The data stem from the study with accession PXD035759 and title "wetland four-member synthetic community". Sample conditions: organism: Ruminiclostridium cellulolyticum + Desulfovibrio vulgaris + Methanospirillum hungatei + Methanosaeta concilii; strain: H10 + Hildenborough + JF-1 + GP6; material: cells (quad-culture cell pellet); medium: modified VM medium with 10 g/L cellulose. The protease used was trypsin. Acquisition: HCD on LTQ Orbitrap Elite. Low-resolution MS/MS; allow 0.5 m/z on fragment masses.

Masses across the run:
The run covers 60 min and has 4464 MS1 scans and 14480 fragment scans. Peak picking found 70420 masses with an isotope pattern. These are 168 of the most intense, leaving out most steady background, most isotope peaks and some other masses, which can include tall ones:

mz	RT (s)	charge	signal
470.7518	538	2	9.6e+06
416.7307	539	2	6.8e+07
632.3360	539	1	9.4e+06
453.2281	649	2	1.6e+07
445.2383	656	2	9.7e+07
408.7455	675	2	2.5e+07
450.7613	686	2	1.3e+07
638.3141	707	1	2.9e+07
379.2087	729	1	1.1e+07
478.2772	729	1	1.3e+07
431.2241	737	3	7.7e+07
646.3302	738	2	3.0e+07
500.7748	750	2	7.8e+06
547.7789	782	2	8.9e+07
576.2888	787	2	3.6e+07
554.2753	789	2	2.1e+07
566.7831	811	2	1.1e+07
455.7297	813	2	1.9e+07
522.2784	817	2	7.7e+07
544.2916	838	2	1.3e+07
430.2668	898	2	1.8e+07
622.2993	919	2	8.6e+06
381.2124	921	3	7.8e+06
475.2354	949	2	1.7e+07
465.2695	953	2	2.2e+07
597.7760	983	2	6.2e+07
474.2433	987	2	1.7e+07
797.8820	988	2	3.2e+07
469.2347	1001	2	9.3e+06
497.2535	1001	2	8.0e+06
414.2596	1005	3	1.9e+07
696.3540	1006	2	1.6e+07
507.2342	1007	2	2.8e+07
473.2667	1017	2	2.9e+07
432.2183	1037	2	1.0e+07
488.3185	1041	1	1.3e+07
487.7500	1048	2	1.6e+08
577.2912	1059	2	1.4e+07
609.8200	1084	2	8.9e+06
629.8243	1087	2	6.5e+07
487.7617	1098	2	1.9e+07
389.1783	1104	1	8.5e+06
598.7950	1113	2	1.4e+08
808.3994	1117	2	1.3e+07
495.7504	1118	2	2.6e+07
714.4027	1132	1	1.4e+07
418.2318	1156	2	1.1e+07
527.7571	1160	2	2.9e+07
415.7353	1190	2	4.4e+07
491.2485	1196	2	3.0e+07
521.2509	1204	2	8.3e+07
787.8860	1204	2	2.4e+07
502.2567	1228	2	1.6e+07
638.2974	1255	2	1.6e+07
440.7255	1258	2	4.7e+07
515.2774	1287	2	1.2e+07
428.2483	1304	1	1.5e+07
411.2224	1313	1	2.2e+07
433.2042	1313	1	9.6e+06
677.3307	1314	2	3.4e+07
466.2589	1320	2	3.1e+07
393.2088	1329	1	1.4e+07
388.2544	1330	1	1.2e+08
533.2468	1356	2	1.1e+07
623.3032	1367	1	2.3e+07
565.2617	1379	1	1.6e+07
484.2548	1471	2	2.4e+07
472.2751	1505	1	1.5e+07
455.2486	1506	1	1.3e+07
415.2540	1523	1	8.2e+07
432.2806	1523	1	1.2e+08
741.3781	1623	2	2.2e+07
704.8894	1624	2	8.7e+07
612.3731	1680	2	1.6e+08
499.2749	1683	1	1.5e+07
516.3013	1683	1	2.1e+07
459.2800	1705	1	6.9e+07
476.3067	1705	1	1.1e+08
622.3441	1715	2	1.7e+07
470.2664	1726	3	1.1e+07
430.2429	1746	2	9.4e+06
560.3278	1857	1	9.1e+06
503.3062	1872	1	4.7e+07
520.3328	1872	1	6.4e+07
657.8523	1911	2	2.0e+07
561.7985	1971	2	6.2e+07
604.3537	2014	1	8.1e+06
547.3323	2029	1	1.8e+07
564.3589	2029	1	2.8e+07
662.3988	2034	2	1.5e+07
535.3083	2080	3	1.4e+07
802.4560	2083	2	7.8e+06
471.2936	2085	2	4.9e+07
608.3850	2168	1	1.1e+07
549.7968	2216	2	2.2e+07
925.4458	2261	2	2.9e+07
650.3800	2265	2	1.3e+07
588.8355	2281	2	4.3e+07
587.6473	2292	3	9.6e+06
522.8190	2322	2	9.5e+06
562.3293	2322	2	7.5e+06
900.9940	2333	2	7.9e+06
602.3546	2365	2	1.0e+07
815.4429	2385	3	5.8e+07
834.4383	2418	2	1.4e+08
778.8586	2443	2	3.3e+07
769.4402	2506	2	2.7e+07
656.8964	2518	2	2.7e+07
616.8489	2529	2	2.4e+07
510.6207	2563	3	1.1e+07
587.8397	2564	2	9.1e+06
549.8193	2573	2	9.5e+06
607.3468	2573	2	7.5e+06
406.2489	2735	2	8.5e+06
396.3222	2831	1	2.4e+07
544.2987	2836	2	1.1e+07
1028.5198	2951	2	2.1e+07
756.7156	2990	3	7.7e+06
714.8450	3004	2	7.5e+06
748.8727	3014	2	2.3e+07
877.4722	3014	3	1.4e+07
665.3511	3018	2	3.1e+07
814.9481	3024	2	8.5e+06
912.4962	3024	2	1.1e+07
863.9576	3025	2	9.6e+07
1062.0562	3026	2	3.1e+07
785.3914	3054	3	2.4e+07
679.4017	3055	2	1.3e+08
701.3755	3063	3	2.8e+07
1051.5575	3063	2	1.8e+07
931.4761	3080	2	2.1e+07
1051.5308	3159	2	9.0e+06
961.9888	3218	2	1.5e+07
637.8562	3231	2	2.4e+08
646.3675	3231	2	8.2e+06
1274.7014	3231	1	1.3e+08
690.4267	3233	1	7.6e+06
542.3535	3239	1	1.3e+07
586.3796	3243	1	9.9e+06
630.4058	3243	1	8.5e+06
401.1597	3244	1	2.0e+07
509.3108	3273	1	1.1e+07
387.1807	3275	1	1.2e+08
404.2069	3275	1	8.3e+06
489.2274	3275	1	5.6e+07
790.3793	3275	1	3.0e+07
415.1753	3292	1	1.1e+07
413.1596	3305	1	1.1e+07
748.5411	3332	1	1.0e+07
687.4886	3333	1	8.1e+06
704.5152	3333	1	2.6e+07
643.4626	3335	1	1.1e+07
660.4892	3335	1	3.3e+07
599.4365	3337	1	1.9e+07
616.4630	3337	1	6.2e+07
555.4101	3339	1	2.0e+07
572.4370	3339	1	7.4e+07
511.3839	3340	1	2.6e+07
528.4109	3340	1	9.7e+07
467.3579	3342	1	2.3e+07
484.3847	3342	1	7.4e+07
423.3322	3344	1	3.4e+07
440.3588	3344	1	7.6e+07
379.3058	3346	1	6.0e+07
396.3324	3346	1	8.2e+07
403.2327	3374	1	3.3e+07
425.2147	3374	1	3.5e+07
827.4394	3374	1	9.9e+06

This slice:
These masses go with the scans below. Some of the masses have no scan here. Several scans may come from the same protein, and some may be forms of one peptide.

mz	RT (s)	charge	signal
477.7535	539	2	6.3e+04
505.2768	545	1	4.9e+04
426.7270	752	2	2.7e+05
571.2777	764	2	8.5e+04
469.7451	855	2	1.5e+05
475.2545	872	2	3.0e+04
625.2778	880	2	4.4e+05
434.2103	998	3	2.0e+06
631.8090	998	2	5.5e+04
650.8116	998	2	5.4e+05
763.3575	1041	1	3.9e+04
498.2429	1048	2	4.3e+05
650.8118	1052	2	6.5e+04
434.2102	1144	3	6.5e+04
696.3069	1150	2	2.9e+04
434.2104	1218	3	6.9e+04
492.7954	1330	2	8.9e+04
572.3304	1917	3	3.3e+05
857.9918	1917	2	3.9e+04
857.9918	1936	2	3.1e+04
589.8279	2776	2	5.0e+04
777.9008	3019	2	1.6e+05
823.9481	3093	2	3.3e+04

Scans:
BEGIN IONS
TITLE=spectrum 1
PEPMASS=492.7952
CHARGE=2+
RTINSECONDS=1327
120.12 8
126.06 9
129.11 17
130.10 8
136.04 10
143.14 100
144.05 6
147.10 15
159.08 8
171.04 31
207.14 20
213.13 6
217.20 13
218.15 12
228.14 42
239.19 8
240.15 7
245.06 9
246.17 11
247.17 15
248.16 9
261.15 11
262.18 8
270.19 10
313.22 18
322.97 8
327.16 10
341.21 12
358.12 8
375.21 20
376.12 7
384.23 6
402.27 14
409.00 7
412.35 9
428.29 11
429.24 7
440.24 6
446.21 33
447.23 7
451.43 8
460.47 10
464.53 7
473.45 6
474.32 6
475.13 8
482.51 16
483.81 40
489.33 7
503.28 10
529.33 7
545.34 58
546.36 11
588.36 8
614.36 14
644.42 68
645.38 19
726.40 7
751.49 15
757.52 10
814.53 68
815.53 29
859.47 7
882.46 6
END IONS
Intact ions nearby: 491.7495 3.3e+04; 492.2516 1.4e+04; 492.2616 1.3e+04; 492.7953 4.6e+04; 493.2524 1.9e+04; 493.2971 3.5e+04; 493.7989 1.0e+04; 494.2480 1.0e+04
Possible peptides:
1) GIGLVVANGGK (confidence 0.99)
From: Alcohol dehydrogenase, iron-containing (DVU_2405, Q729E6, Nitratidesulfovibrio vulgaris)
Fragment annotation: 143.14 is a2, 814.53 is y9, 644.42 is y7, 545.34 is y6, 228.14 is b3, 483.81 is p-H2O(2+), 446.21 is y5, 171.04 is b2, 815.53 is y9 13C, 375.21 is y4, 645.38 is y7 13C, 313.22 is a4, 129.11 is y1-H2O, 147.10 is y1, 341.21 is b4, 261.15 is y3, 546.36 is y6 13C, 757.52 is y8, 322.97 is y7(2+), 376.12 is y4 13C, 447.23 is y5 13C, 464.53 is y10(2+), 440.24 is b5

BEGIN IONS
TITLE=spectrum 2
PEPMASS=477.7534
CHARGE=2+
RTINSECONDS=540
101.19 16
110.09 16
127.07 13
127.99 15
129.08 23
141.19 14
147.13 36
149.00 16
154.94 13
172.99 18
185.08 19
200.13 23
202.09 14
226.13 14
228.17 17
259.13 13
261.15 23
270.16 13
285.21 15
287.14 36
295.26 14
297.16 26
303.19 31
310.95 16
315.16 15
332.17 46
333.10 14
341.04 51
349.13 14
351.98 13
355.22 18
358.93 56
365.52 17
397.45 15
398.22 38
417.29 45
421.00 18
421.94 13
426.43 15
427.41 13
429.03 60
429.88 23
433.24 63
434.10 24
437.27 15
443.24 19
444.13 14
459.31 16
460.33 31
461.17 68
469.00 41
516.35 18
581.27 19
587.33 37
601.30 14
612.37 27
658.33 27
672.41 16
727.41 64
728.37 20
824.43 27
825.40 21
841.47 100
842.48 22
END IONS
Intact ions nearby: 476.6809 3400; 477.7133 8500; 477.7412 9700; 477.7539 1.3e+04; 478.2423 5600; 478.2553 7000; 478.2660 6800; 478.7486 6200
Possible peptides:
1) INDTLHNK (confidence 0.99)
From: Copper amine oxidase domain protein (Ccel_1942, B8I3E7)
Fragment annotation: 841.47 is y7, 727.41 is y6, 469.00 is p-H2O(2+), 398.22 is y3, 147.13 is y1, 612.37 is y5, 824.43 is y7-NH3, 261.15 is y2, 129.08 is y1-H2O, 200.13 is a2, 842.48 is y7 13C, 728.37 is y6 13C, 228.17 is b2, 110.09 is immonium H, 315.16 is a3

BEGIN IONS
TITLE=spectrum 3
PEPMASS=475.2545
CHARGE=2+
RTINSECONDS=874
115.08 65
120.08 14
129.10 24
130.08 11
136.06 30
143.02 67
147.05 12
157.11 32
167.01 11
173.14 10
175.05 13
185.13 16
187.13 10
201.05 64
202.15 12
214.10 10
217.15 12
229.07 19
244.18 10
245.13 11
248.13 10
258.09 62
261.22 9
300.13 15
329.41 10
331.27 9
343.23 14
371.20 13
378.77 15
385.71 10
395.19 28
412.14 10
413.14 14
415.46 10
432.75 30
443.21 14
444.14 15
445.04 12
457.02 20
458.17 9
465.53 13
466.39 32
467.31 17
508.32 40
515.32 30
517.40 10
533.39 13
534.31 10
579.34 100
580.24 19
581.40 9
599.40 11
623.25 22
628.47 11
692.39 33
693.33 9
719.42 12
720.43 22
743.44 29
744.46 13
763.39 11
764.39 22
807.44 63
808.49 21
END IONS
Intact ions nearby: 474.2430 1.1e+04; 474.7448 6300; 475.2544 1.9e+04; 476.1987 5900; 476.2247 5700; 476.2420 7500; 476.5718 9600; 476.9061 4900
Possible peptides:
1) AADIAIM(ox)TK (confidence 0.99)
From: Alcohol dehydrogenase, iron-containing (DVU_2405, Q729E6, Nitratidesulfovibrio vulgaris)
Fragment annotation: 579.34 is y5, 143.02 is b2, 115.08 is a2, 807.44 is y7, 258.09 is b3, 508.32 is y4, 692.39 is y6, 466.39 is p-H2O(2+), 395.19 is y3, 129.10 is y1-H2O, 808.49 is y7 13C, 580.24 is y5 13C, 371.20 is b4, 147.05 is y1, 248.13 is y2, 693.33 is y6 13C

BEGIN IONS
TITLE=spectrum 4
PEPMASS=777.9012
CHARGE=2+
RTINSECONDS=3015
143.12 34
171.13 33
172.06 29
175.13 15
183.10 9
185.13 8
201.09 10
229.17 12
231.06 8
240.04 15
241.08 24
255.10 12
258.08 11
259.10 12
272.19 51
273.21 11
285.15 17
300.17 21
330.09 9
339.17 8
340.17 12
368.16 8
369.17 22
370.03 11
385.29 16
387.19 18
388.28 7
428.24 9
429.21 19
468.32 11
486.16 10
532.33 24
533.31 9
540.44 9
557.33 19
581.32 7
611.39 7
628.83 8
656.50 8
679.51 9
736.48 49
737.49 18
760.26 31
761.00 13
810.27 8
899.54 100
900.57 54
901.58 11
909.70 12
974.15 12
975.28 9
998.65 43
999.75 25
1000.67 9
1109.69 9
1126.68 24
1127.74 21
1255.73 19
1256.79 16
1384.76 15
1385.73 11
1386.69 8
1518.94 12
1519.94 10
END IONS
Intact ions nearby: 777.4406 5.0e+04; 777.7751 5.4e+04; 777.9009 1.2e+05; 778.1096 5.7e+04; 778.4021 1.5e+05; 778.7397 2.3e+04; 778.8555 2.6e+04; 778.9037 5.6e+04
Possible peptides:
1) AVQ(deam)EQVYGFFIPR (confidence 0.98)
From: Alcohol dehydrogenase, iron-containing (DVU_2405, Q729E6, Nitratidesulfovibrio vulgaris)
Fragment annotation: 899.54 is y7, 900.57 is y7 13C, 272.19 is y2 or a3, 736.48 is y6, 998.65 is y8, 143.12 is a2, 171.13 is b2, 999.75 is y8 13C, 1126.68 is y9, 532.33 is y4, 1127.74 is y9 13C, 300.17 is b3, 557.33 is b5, 429.21 is b4, 1255.73 is y10, 737.49 is y6 13C, 385.29 is y3, 1256.79 is y10 13C, 1384.76 is y11, 175.13 is y1, 255.10 is y2-NH3, 1385.73 is y11 13C, 679.51 is y5, 533.31 is y4 13C, 656.50 is b6, 628.83 is y10(2+)

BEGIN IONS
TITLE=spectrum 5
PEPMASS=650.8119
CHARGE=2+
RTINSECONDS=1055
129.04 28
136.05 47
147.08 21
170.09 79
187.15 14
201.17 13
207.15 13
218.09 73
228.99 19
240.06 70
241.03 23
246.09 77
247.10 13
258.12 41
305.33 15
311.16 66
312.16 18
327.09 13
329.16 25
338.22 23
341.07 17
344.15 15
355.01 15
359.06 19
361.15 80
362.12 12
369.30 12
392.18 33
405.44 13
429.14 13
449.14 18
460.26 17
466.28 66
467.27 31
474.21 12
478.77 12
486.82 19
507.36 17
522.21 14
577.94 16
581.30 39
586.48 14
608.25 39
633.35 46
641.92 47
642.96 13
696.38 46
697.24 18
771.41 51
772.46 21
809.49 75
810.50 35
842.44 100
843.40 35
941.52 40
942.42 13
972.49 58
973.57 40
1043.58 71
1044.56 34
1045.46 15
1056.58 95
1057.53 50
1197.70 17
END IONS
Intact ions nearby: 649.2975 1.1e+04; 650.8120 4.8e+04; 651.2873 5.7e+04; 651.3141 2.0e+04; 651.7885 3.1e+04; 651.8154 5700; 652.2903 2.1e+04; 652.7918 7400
Possible peptides:
1) EQAYLDDYRK (confidence 0.99)
From: Copper amine oxidase domain protein (Ccel_1942, B8I3E7)
Fragment annotation: 809.49 is y6, 1043.58 is y8, 240.06 is b2-H2O, 466.28 is y3, 311.16 is b3-H2O, 972.49 is y7, 641.92 is p-H2O(2+), 136.05 is immonium Y, 696.38 is y5, 258.12 is b2, 973.57 is y7 13C, 581.30 is y4, 810.50 is y6 13C, 1044.56 is y8 13C, 129.04 is y1-H2O, 329.16 is b3, 147.08 is y1, 486.82 is y7(2+), 697.24 is y5 13C, 522.21 is y8(2+), 586.48 is y9(2+), 405.44 is y6(2+), 474.21 is b4-H2O

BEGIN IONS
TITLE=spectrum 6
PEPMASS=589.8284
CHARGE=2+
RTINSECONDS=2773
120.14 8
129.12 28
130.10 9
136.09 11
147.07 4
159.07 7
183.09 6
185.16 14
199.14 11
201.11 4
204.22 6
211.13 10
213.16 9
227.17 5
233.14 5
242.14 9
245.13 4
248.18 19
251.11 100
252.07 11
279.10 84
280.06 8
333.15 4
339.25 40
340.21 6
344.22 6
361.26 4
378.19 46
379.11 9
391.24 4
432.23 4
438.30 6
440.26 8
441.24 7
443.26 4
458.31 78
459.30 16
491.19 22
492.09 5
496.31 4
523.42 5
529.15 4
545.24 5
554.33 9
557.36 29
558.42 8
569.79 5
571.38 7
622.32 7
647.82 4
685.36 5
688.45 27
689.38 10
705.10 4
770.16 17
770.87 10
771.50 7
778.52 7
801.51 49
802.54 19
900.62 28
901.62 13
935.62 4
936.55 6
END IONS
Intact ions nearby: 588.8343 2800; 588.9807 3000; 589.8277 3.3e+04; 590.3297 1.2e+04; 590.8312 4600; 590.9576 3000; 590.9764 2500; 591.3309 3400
Possible peptides:
1) DYVLMVPLKT (confidence 0.99)
From: Copper amine oxidase domain protein (Ccel_1942, B8I3E7)
Fragment annotation: 251.11 is a2, 279.10 is b2, 458.31 is y4, 801.51 is y7, 378.19 is b3, 557.36 is y5, 900.62 is y8, 688.45 is y6, 491.19 is b4, 802.54 is y7 13C, 248.18 is y2, 459.30 is y4 13C, 901.62 is y8 13C, 136.09 is immonium Y, 689.38 is y6 13C, 379.11 is b3 13C, 120.14 is y1, 558.42 is y5 13C, 440.26 is y4-H2O, 622.32 is b5, 344.22 is y3-NH3, 492.09 is b4 13C, 361.26 is y3

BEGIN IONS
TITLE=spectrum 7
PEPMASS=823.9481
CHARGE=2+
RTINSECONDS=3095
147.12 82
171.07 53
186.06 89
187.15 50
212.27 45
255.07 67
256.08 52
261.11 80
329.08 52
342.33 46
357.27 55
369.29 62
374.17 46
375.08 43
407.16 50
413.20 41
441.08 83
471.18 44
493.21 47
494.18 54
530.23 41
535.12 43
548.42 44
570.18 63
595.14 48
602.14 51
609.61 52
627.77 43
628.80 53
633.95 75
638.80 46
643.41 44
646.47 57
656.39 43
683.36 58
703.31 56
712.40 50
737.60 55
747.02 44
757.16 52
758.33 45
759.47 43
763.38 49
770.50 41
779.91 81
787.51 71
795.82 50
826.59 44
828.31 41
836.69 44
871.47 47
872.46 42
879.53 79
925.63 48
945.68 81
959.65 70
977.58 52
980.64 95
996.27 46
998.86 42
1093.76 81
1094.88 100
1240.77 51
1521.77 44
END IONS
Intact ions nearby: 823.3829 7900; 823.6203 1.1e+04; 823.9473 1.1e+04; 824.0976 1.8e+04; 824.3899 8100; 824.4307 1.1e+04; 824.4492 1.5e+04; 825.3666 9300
Possible peptides: not identified

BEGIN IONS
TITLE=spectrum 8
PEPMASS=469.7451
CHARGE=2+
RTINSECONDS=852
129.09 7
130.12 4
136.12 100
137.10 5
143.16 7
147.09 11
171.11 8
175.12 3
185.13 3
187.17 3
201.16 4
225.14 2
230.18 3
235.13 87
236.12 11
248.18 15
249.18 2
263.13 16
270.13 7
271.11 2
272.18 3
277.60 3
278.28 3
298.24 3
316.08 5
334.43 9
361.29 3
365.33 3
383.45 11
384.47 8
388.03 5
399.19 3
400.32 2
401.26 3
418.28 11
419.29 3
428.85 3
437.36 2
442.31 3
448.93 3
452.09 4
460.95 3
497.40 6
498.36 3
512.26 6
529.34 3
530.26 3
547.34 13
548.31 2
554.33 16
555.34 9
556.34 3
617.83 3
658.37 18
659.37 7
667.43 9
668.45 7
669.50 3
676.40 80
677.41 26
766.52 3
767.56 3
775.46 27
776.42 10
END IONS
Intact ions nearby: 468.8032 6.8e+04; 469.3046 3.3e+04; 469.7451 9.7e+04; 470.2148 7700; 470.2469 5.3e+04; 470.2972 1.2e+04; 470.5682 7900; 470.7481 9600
Possible peptides:
1) YVEEGLTK (confidence 0.99)
From: Ribosomal RNA small subunit methyltransferase I (rsmI, B8I4J7)
Fragment annotation: 235.13 is a2, 676.40 is y6, 775.46 is y7, 677.41 is y6 13C, 658.37 is y6-H2O, 263.13 is b2, 248.18 is y2, 547.34 is y5, 147.09 is y1, 418.28 is y4, 776.42 is y7 13C, 129.09 is y1-H2O, 419.29 is y4 13C, 529.34 is y5-H2O, 230.18 is y2-H2O, 361.29 is y3, 401.26 is y4-NH3, 548.31 is y5 13C

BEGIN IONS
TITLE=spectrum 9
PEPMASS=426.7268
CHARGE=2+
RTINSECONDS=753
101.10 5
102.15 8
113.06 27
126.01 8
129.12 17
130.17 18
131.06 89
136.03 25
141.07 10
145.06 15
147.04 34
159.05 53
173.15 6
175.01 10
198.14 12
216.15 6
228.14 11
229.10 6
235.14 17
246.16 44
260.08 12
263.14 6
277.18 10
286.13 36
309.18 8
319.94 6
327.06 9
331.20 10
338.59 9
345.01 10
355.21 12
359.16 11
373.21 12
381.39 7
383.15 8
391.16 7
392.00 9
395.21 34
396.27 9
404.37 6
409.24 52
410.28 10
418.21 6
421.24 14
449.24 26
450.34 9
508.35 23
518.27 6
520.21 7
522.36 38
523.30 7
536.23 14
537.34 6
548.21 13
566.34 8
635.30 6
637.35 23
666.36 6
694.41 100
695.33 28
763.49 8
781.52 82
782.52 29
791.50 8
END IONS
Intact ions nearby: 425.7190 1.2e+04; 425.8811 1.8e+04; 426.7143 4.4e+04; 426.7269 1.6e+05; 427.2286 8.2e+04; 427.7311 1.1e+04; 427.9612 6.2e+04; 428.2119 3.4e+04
Possible peptides:
1) ASGDIYVK (confidence 0.99)
From: NAD-dependent epimerase/dehydratase (Ccel_0969, B8I971)
Fragment annotation: 694.41 is y6, 131.06 is a2, 781.52 is y7, 159.05 is b2, 409.24 is y3, 246.16 is y2, 522.36 is y4, 147.04 is y1, 782.52 is y7 13C, 695.33 is y6 13C, 136.03 is immonium Y, 637.35 is y5, 129.12 is y1-H2O, 198.14 is b3-H2O, 228.14 is y2-H2O, 331.20 is b4, 141.07 is b2-H2O, 410.28 is y3 13C, 763.49 is y7-H2O, 523.30 is y4 13C, 216.15 is b3

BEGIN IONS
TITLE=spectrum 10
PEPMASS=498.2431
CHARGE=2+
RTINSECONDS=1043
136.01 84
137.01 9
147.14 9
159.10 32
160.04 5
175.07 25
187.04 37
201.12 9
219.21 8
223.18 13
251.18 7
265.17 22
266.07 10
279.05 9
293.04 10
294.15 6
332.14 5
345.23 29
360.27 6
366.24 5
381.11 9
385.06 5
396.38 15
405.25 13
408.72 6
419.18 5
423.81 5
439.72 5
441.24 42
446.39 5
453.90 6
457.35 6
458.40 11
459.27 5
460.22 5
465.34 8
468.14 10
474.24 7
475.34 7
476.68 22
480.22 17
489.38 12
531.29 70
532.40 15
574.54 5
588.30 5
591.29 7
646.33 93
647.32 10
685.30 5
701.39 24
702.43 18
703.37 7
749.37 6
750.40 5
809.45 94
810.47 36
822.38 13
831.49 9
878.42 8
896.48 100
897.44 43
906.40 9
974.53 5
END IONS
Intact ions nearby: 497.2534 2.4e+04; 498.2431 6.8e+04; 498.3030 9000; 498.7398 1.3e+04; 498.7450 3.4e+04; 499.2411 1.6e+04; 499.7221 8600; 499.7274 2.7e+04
Possible peptides:
1) VSYDGEGIR (confidence 0.99)
From: Copper amine oxidase domain protein (Ccel_1942, B8I3E7)
Fragment annotation: 896.48 is y8, 809.45 is y7, 646.33 is y6, 136.01 is immonium Y, 531.29 is y5, 897.44 is y8 13C, 187.04 is b2, 810.47 is y7 13C, 159.10 is a2, 345.23 is y3, 175.07 is y1, 532.40 is y5 13C, 396.38 is y7-H2O(2+), 405.25 is y7(2+), 489.38 is p-H2O(2+), 647.32 is y6 13C, 878.42 is y8-H2O, 465.34 is b4, 474.24 is y4, 457.35 is y4-NH3, 332.14 is b3-H2O

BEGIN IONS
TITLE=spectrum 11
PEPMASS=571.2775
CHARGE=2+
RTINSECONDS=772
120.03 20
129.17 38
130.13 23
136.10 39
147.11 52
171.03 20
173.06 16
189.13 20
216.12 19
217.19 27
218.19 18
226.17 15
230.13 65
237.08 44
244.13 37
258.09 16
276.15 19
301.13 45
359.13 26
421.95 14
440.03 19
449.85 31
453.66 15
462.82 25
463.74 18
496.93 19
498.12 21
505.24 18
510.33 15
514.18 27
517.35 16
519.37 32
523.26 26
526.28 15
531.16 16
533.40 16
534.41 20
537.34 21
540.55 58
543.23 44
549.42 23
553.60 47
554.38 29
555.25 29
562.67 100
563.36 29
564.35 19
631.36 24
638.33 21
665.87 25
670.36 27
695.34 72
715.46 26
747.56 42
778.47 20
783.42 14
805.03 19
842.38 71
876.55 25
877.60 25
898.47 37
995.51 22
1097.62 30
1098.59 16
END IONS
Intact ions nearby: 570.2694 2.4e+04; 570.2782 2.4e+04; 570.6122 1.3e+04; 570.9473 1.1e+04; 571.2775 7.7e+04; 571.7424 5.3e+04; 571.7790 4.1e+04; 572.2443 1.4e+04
Possible peptides: unassigned

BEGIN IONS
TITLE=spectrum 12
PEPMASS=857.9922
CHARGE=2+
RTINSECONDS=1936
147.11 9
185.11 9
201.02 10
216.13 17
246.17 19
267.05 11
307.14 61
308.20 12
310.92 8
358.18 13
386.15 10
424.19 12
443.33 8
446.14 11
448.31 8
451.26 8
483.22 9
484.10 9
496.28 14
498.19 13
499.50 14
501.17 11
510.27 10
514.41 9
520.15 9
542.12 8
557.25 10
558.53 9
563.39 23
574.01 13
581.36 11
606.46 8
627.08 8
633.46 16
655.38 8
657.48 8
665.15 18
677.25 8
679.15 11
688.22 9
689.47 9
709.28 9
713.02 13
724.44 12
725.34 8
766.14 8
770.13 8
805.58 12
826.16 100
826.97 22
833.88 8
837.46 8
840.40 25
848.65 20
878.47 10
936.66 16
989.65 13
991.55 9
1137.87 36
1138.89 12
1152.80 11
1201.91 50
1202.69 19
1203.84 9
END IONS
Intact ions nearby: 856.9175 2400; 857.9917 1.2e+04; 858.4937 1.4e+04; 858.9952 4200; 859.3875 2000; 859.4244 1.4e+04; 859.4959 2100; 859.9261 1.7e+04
Possible peptides:
1) ALGGSKPLIVTDM(ox)GIVK (confidence 0.99)
From: Alcohol dehydrogenase, iron-containing (DVU_2405, Q729E6, Nitratidesulfovibrio vulgaris)
Fragment annotation: 1201.91 is y11, 563.39 is y5, 246.17 is y2, 936.66 is b10, 496.28 is b6-H2O or y9(2+), 358.18 is a5, 724.44 is b8, 1152.80 is b12, 386.15 is b5, 878.47 is y8, 185.11 is b2, 991.55 is y9, 514.41 is b6, 147.11 is y1, 766.14 is y15(2+), 837.46 is b9

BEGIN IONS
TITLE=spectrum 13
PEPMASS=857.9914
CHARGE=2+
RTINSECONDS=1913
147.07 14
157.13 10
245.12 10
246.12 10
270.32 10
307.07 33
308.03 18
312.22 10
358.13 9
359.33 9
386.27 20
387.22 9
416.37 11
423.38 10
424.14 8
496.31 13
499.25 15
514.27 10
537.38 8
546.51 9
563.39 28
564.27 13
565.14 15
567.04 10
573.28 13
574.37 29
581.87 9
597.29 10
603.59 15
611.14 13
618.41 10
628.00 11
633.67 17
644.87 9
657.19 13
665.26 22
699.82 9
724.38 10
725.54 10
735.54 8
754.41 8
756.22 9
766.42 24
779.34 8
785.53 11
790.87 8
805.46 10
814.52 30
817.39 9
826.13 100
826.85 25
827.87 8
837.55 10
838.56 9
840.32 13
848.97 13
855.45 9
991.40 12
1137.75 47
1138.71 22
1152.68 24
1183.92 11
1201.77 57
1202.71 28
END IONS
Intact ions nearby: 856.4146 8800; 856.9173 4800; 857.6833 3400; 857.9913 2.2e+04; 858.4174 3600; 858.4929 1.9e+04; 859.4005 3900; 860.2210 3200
The same precursor as scan 12 and at about the same time. Shared peaks include that scan's b5, b6, b8, b9, b12, y1, y5 and y11.
Possible peptides:
1) ALGGSKPLIVTDM(ox)GIVK (confidence 0.99)
From: Alcohol dehydrogenase, iron-containing (DVU_2405, Q729E6, Nitratidesulfovibrio vulgaris)
Fragment annotation: 1201.77 is y11, 563.39 is y5, 1202.71 is y11 13C, 1152.68 is b12, 386.27 is b5, 147.07 is y1, 496.31 is b6-H2O, 564.27 is y5 13C, 848.97 is p-H2O(2+), 416.37 is y4, 837.55 is b9, 514.27 is b6, 157.13 is a2, 724.38 is b8, 359.33 is y3, 779.34 is y7

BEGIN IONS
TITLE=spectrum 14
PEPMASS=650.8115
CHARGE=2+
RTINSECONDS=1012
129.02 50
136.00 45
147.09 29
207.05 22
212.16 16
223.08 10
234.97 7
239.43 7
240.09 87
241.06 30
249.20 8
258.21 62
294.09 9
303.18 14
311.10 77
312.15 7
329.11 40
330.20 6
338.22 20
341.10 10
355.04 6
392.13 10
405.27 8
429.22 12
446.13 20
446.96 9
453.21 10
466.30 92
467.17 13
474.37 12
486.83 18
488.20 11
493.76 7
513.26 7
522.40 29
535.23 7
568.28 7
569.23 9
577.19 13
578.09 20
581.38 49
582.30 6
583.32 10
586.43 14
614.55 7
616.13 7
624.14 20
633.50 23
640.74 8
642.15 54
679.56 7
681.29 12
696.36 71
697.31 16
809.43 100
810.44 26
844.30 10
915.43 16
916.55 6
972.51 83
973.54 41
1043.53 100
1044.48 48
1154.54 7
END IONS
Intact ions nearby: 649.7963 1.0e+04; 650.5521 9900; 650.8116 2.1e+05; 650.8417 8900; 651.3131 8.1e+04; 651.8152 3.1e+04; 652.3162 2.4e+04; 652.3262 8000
The same precursor as scan 5. The peaks in common include scan 5's y5, y6, y6(2+), y7, y7(2+), y8, y8(2+) and y9(2+).
Possible peptides:
1) EQAYLDDYRK (confidence 0.99)
From: Copper amine oxidase domain protein (Ccel_1942, B8I3E7)
Fragment annotation: 1043.53 is y8, 809.43 is y6, 466.30 is y3, 240.09 is b2-H2O, 972.51 is y7, 311.10 is b3-H2O, 696.36 is y5, 258.21 is b2, 642.15 is p-H2O(2+), 581.38 is y4, 1044.48 is y8 13C, 136.00 is immonium Y, 973.54 is y7 13C, 329.11 is b3, 147.09 is y1, 522.40 is y8(2+), 810.44 is y6 13C, 486.83 is y7(2+), 697.31 is y5 13C, 586.43 is y9(2+), 303.18 is y2, 467.17 is y3 13C, 405.27 is y6(2+), 513.26 is y8-H2O(2+), 582.30 is y4 13C

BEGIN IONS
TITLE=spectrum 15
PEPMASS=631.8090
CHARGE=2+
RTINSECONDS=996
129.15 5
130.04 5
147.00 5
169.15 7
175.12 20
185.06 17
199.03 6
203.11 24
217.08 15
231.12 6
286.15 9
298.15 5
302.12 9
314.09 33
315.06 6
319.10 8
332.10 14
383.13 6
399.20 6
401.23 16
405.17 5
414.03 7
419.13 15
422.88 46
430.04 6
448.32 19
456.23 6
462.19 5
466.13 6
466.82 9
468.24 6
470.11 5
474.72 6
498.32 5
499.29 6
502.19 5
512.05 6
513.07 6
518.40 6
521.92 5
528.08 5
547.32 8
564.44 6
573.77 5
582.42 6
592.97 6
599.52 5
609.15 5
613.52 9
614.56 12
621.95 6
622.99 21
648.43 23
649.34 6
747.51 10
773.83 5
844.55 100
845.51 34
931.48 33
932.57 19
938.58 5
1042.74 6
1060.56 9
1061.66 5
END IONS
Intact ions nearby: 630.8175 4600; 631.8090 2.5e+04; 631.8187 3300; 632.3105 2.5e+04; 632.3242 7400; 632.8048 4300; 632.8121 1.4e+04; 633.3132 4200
Possible peptides:
1) DSESPVTVETAK (confidence 0.99)
From: Copper amine oxidase domain protein (Ccel_1942, B8I3E7)
Fragment annotation: 844.55 is y8, 422.88 is y8(2+), 845.51 is y8 13C, 314.09 is b3-H2O, 931.48 is y9, 203.11 is b2, 648.43 is y6, 622.99 is p-H2O(2+), 175.12 is a2, 448.32 is y4, 932.57 is y9 13C, 185.06 is b2-H2O, 401.23 is b4-H2O, 419.13 is b4, 332.10 is b3, 747.51 is y7, 1060.56 is y10, 302.12 is y3-NH3, 547.32 is y5, 319.10 is y3, 649.34 is y6 13C, 130.04 is y1-NH3, 1061.66 is y10 13C, 129.15 is y1-H2O, 147.00 is y1, 498.32 is b5-H2O

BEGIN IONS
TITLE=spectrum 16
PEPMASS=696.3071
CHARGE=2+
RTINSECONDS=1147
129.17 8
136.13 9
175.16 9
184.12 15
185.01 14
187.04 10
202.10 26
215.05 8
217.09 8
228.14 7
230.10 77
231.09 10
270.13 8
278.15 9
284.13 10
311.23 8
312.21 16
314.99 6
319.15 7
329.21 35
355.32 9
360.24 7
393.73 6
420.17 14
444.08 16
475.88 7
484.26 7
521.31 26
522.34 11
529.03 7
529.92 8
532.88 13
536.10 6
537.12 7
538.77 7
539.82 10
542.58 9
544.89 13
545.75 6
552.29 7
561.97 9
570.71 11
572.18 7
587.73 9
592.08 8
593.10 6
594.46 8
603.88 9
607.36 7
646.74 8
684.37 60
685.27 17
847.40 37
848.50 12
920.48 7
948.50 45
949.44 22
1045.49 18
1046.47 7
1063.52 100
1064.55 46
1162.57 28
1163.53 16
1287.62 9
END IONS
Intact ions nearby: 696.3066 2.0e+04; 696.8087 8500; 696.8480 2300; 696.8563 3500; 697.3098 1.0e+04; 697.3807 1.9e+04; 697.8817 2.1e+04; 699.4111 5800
Possible peptides:
1) NN(deam)VDTYYTTGSR (confidence 0.60)
2) N(deam)NVDTYYTTGSR (confidence 0.35)
From: Copper amine oxidase domain protein (Ccel_1942, B8I3E7)
Fragment annotation, assuming the first: 1063.52 is y9, 230.10 is b2, 684.37 is y6, 1064.55 is y9 13C, 948.50 is y8, 847.40 is y7, 329.21 is b3, 1162.57 is y10, 521.31 is y5, 202.10 is a2, 949.44 is y8 13C, 1045.49 is y9-H2O or a9, 685.27 is y6 13C, 1163.53 is y10 13C, 312.21 is b3-NH3, 444.08 is b4, 420.17 is y4, 848.50 is y7 13C, 522.34 is y5 13C, 175.16 is y1, 136.13 is immonium Y, 311.23 is b3-H2O, 319.15 is y3

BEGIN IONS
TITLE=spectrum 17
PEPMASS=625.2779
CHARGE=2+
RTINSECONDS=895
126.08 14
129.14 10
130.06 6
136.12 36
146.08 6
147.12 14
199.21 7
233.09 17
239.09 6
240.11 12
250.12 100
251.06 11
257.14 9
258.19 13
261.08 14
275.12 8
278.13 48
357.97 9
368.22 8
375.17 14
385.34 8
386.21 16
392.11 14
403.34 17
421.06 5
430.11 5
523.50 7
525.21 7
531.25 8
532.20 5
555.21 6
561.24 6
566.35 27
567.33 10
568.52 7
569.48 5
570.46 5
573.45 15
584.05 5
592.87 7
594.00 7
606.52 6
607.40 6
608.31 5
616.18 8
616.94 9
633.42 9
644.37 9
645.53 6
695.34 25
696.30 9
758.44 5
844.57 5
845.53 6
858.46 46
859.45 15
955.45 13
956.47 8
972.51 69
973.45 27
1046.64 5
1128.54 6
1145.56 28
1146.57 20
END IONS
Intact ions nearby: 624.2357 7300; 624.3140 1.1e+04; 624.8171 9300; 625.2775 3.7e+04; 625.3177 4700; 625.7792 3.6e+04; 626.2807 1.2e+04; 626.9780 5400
Possible peptides:
1) NYNYEYQQK (confidence 0.99)
From: NAD-dependent epimerase/dehydratase (Ccel_0969, B8I971)
Fragment annotation: 250.12 is a2, 972.51 is y7, 278.13 is b2, 858.46 is y6, 136.12 is immonium Y, 566.35 is y4, 973.45 is y7 13C, 695.34 is y5, 403.34 is y3, 386.21 is y3-NH3, 859.45 is y6 13C, 261.08 is b2-NH3, 147.12 is y1, 392.11 is b3, 375.17 is b3-NH3, 258.19 is y2-NH3, 955.45 is y7-NH3, 567.33 is y4 13C, 129.14 is y1-H2O, 696.30 is y5 13C, 257.14 is y2-H2O, 385.34 is y3-H2O, 956.47 is y7-NH3 13C, 275.12 is y2, 555.21 is b4

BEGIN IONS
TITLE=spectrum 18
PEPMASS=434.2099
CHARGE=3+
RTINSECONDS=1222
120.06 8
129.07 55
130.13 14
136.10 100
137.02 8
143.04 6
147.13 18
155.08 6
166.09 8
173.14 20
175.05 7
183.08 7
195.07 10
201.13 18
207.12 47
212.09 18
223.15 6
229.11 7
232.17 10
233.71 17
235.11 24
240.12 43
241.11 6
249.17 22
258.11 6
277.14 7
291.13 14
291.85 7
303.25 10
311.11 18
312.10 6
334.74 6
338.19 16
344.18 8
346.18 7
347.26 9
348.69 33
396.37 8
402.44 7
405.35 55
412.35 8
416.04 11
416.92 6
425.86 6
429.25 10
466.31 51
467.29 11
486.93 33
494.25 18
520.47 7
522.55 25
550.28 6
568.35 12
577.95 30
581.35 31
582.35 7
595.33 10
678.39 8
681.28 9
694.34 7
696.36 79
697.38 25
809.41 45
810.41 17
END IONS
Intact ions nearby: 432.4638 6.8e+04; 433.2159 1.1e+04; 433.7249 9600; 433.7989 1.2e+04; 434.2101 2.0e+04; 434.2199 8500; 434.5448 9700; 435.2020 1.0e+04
Same neutral mass as scan 14, at another charge, but 3 min later. Shared peaks include scan 14's y2, y3, y4, y5, y6, y6(2+), y7(2+) and y8(2+).
Possible peptides:
1) EQAYLDDYRK (confidence 0.99)
From: Copper amine oxidase domain protein (Ccel_1942, B8I3E7)
Fragment annotation: 136.10 is immonium Y, 696.36 is y5, 405.35 is y6(2+), 129.07 is y1-H2O, 466.31 is y3, 809.41 is y6, 240.12 is b2-H2O, 486.93 is y7(2+), 348.69 is y5(2+), 581.35 is y4, 577.95 is b9(2+), 522.55 is y8(2+), 697.38 is y5 13C, 311.11 is b3-H2O, 147.13 is y1, 810.41 is y6 13C, 233.71 is y3(2+), 291.13 is y4(2+), 467.29 is y3 13C, 303.25 is y2, 678.39 is y5-H2O, 582.35 is y4 13C, 258.11 is b2

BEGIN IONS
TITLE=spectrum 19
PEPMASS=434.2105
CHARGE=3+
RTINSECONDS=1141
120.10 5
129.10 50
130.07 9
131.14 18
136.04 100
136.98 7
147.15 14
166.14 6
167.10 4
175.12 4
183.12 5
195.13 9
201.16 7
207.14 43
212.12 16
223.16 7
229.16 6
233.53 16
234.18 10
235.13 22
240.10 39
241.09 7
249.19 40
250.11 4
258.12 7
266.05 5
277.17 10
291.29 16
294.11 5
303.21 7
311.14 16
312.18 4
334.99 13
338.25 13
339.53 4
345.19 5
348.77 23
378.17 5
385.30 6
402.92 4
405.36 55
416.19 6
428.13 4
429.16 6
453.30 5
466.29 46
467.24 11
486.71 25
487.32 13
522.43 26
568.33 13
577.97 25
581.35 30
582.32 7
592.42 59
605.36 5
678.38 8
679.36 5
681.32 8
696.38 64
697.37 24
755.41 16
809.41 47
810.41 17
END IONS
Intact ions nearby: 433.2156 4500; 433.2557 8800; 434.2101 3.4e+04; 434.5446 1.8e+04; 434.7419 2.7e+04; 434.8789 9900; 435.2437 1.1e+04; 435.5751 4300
The same neutral mass as scan 5, at another charge. The peaks in common include scan 5's y1, y3, y4, y5, y6, y6(2+), y7(2+) and y8(2+).
Possible peptides:
1) EQAYLDDYRK (confidence 0.99)
From: Copper amine oxidase domain protein (Ccel_1942, B8I3E7)
Fragment annotation: 136.04 is immonium Y, 696.38 is y5, 405.36 is y6(2+), 129.10 is y1-H2O, 809.41 is y6, 466.29 is y3, 240.10 is b2-H2O, 581.35 is y4, 522.43 is y8(2+), 577.97 is b9(2+), 486.71 is y7(2+), 697.37 is y5 13C, 348.77 is y5(2+) or y8(3+), 810.41 is y6 13C, 311.14 is b3-H2O, 291.29 is y4(2+), 147.15 is y1, 467.24 is y3 13C, 678.38 is y5-H2O, 582.32 is y4 13C, 258.12 is b2, 605.36 is b5

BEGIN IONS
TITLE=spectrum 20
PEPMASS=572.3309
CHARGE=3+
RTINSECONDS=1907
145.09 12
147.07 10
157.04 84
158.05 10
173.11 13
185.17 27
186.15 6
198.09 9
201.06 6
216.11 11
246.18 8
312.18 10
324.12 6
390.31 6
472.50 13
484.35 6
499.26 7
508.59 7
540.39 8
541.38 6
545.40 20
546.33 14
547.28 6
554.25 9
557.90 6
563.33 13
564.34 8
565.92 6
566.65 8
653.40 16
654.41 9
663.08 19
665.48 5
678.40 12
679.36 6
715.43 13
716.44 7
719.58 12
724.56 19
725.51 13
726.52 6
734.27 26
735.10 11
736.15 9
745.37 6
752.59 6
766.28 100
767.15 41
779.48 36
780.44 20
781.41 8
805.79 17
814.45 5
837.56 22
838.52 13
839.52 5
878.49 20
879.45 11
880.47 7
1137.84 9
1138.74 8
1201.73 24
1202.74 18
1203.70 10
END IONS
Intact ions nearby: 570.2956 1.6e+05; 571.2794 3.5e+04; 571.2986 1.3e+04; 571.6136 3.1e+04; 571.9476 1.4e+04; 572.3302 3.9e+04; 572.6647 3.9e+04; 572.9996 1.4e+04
The same neutral mass as scan 12, in a different charge state and at about the same time. The peaks in common include that scan's b8, b9, y1, y2, y5, y8, y11 and y15(2+).
Possible peptides:
1) ALGGSKPLIVTDM(ox)GIVK (confidence 0.99)
From: Alcohol dehydrogenase, iron-containing (DVU_2405, Q729E6, Nitratidesulfovibrio vulgaris)
Fragment annotation: 766.28 is y15(2+), 157.04 is a2, 779.48 is y7, 185.17 is b2, 1201.73 is y11, 837.56 is b9, 878.49 is y8, 780.44 is y7 13C, 545.40 is y5-H2O, 724.56 is b8, 1202.74 is y11 13C, 563.33 is y5, 838.52 is b9 13C, 678.40 is y6, 879.45 is y8 13C, 147.07 is y1, 566.65 is p-H2O(3+), 246.18 is y2, 679.36 is y6 13C, 390.31 is y7(2+), 665.48 is y12(2+)

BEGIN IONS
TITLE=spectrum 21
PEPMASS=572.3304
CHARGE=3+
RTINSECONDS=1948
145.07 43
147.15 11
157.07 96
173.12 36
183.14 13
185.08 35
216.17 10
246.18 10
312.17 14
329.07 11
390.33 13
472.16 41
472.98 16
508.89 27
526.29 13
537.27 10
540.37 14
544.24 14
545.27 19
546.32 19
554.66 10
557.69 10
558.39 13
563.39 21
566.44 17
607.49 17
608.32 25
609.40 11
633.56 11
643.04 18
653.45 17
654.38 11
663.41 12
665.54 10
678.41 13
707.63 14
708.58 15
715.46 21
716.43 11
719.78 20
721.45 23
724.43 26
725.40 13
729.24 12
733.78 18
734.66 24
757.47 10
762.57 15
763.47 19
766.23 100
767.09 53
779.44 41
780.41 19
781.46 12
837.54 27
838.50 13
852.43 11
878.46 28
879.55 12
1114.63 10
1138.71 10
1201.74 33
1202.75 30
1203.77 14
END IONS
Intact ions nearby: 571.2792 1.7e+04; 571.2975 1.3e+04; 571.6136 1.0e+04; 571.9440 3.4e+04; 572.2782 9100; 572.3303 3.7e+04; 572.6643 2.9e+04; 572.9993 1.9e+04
Same neutral mass as scan 12, in a different charge state and at about the same time. Shared peaks include that scan's b8, b9, y1, y2, y5, y8, y11 and y15(2+).
Possible peptides:
1) ALGGSKPLIVTDM(ox)GIVK (confidence 0.99)
From: Alcohol dehydrogenase, iron-containing (DVU_2405, Q729E6, Nitratidesulfovibrio vulgaris)
Fragment annotation: 766.23 is y15(2+), 157.07 is a2, 779.44 is y7, 185.08 is b2, 1201.74 is y11, 1202.75 is y11 13C, 878.46 is y8, 837.54 is b9, 724.43 is b8, 563.39 is y5, 780.41 is y7 13C, 546.32 is y5-NH3, 566.44 is p-H2O(3+), 390.33 is y7(2+), 725.40 is b8 13C, 678.41 is y6, 838.50 is b9 13C, 879.55 is y8 13C, 147.15 is y1, 246.18 is y2, 665.54 is y12(2+)

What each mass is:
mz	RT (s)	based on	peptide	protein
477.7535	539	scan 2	INDTLHNK	Copper amine oxidase domain protein (B8I3E7)
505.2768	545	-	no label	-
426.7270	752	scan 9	ASGDIYVK	NAD-dependent epimerase/dehydratase (B8I971)
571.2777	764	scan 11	no label	-
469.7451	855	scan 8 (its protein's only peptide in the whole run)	YVEEGLTK	rsmI (rests on one peptide)
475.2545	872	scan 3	AADIAIM(ox)TK	Alcohol dehydrogenase, iron-containing (Q729E6)
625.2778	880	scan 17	NYNYEYQQK	NAD-dependent epimerase/dehydratase (B8I971)
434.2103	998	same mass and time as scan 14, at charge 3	EQAYLDDYRK	Copper amine oxidase domain protein (B8I3E7)
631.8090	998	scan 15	DSESPVTVETAK	Copper amine oxidase domain protein (B8I3E7)
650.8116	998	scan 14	EQAYLDDYRK	Copper amine oxidase domain protein (B8I3E7)
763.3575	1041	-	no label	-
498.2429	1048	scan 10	VSYDGEGIR	Copper amine oxidase domain protein (B8I3E7)
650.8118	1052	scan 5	EQAYLDDYRK	Copper amine oxidase domain protein (B8I3E7)
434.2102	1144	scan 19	EQAYLDDYRK	Copper amine oxidase domain protein (B8I3E7)
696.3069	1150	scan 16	NN(deam)VDTYYTTGSR (site uncertain)	Copper amine oxidase domain protein (B8I3E7)
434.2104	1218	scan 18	EQAYLDDYRK	Copper amine oxidase domain protein (B8I3E7)
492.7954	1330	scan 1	GIGLVVANGGK	Alcohol dehydrogenase, iron-containing (Q729E6)
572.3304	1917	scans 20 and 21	ALGGSKPLIVTDM(ox)GIVK	Alcohol dehydrogenase, iron-containing (Q729E6)
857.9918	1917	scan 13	ALGGSKPLIVTDM(ox)GIVK	Alcohol dehydrogenase, iron-containing (Q729E6)
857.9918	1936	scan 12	ALGGSKPLIVTDM(ox)GIVK	Alcohol dehydrogenase, iron-containing (Q729E6)
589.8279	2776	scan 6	DYVLMVPLKT	Copper amine oxidase domain protein (B8I3E7)
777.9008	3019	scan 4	AVQ(deam)EQVYGFFIPR	Alcohol dehydrogenase, iron-containing (Q729E6)
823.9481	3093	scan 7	no label	-

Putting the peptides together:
- Scans 1, 3, 4, 12, 13, 20 and 21: 4 peptides of Alcohol dehydrogenase, iron-containing (DVU_2405, Q729E6, Nitratidesulfovibrio vulgaris). These scans cover residues 2-14, 32-48, 110-120 and 357-365 of its 393 residues.
- Scans 2, 5, 6, 10, 14, 15, 16, 18 and 19: 6 peptides of Copper amine oxidase domain protein (Ccel_1942, B8I3E7). These scans cover residues 30-41, 67-74, 85-94, 272-281, 307-318 and 347-355 of its 480 residues.
- Scans 9 and 17: 2 peptides of NAD-dependent epimerase/dehydratase (Ccel_0969, B8I971). These scans cover residues 50-58 and 175-182 of its 342 residues.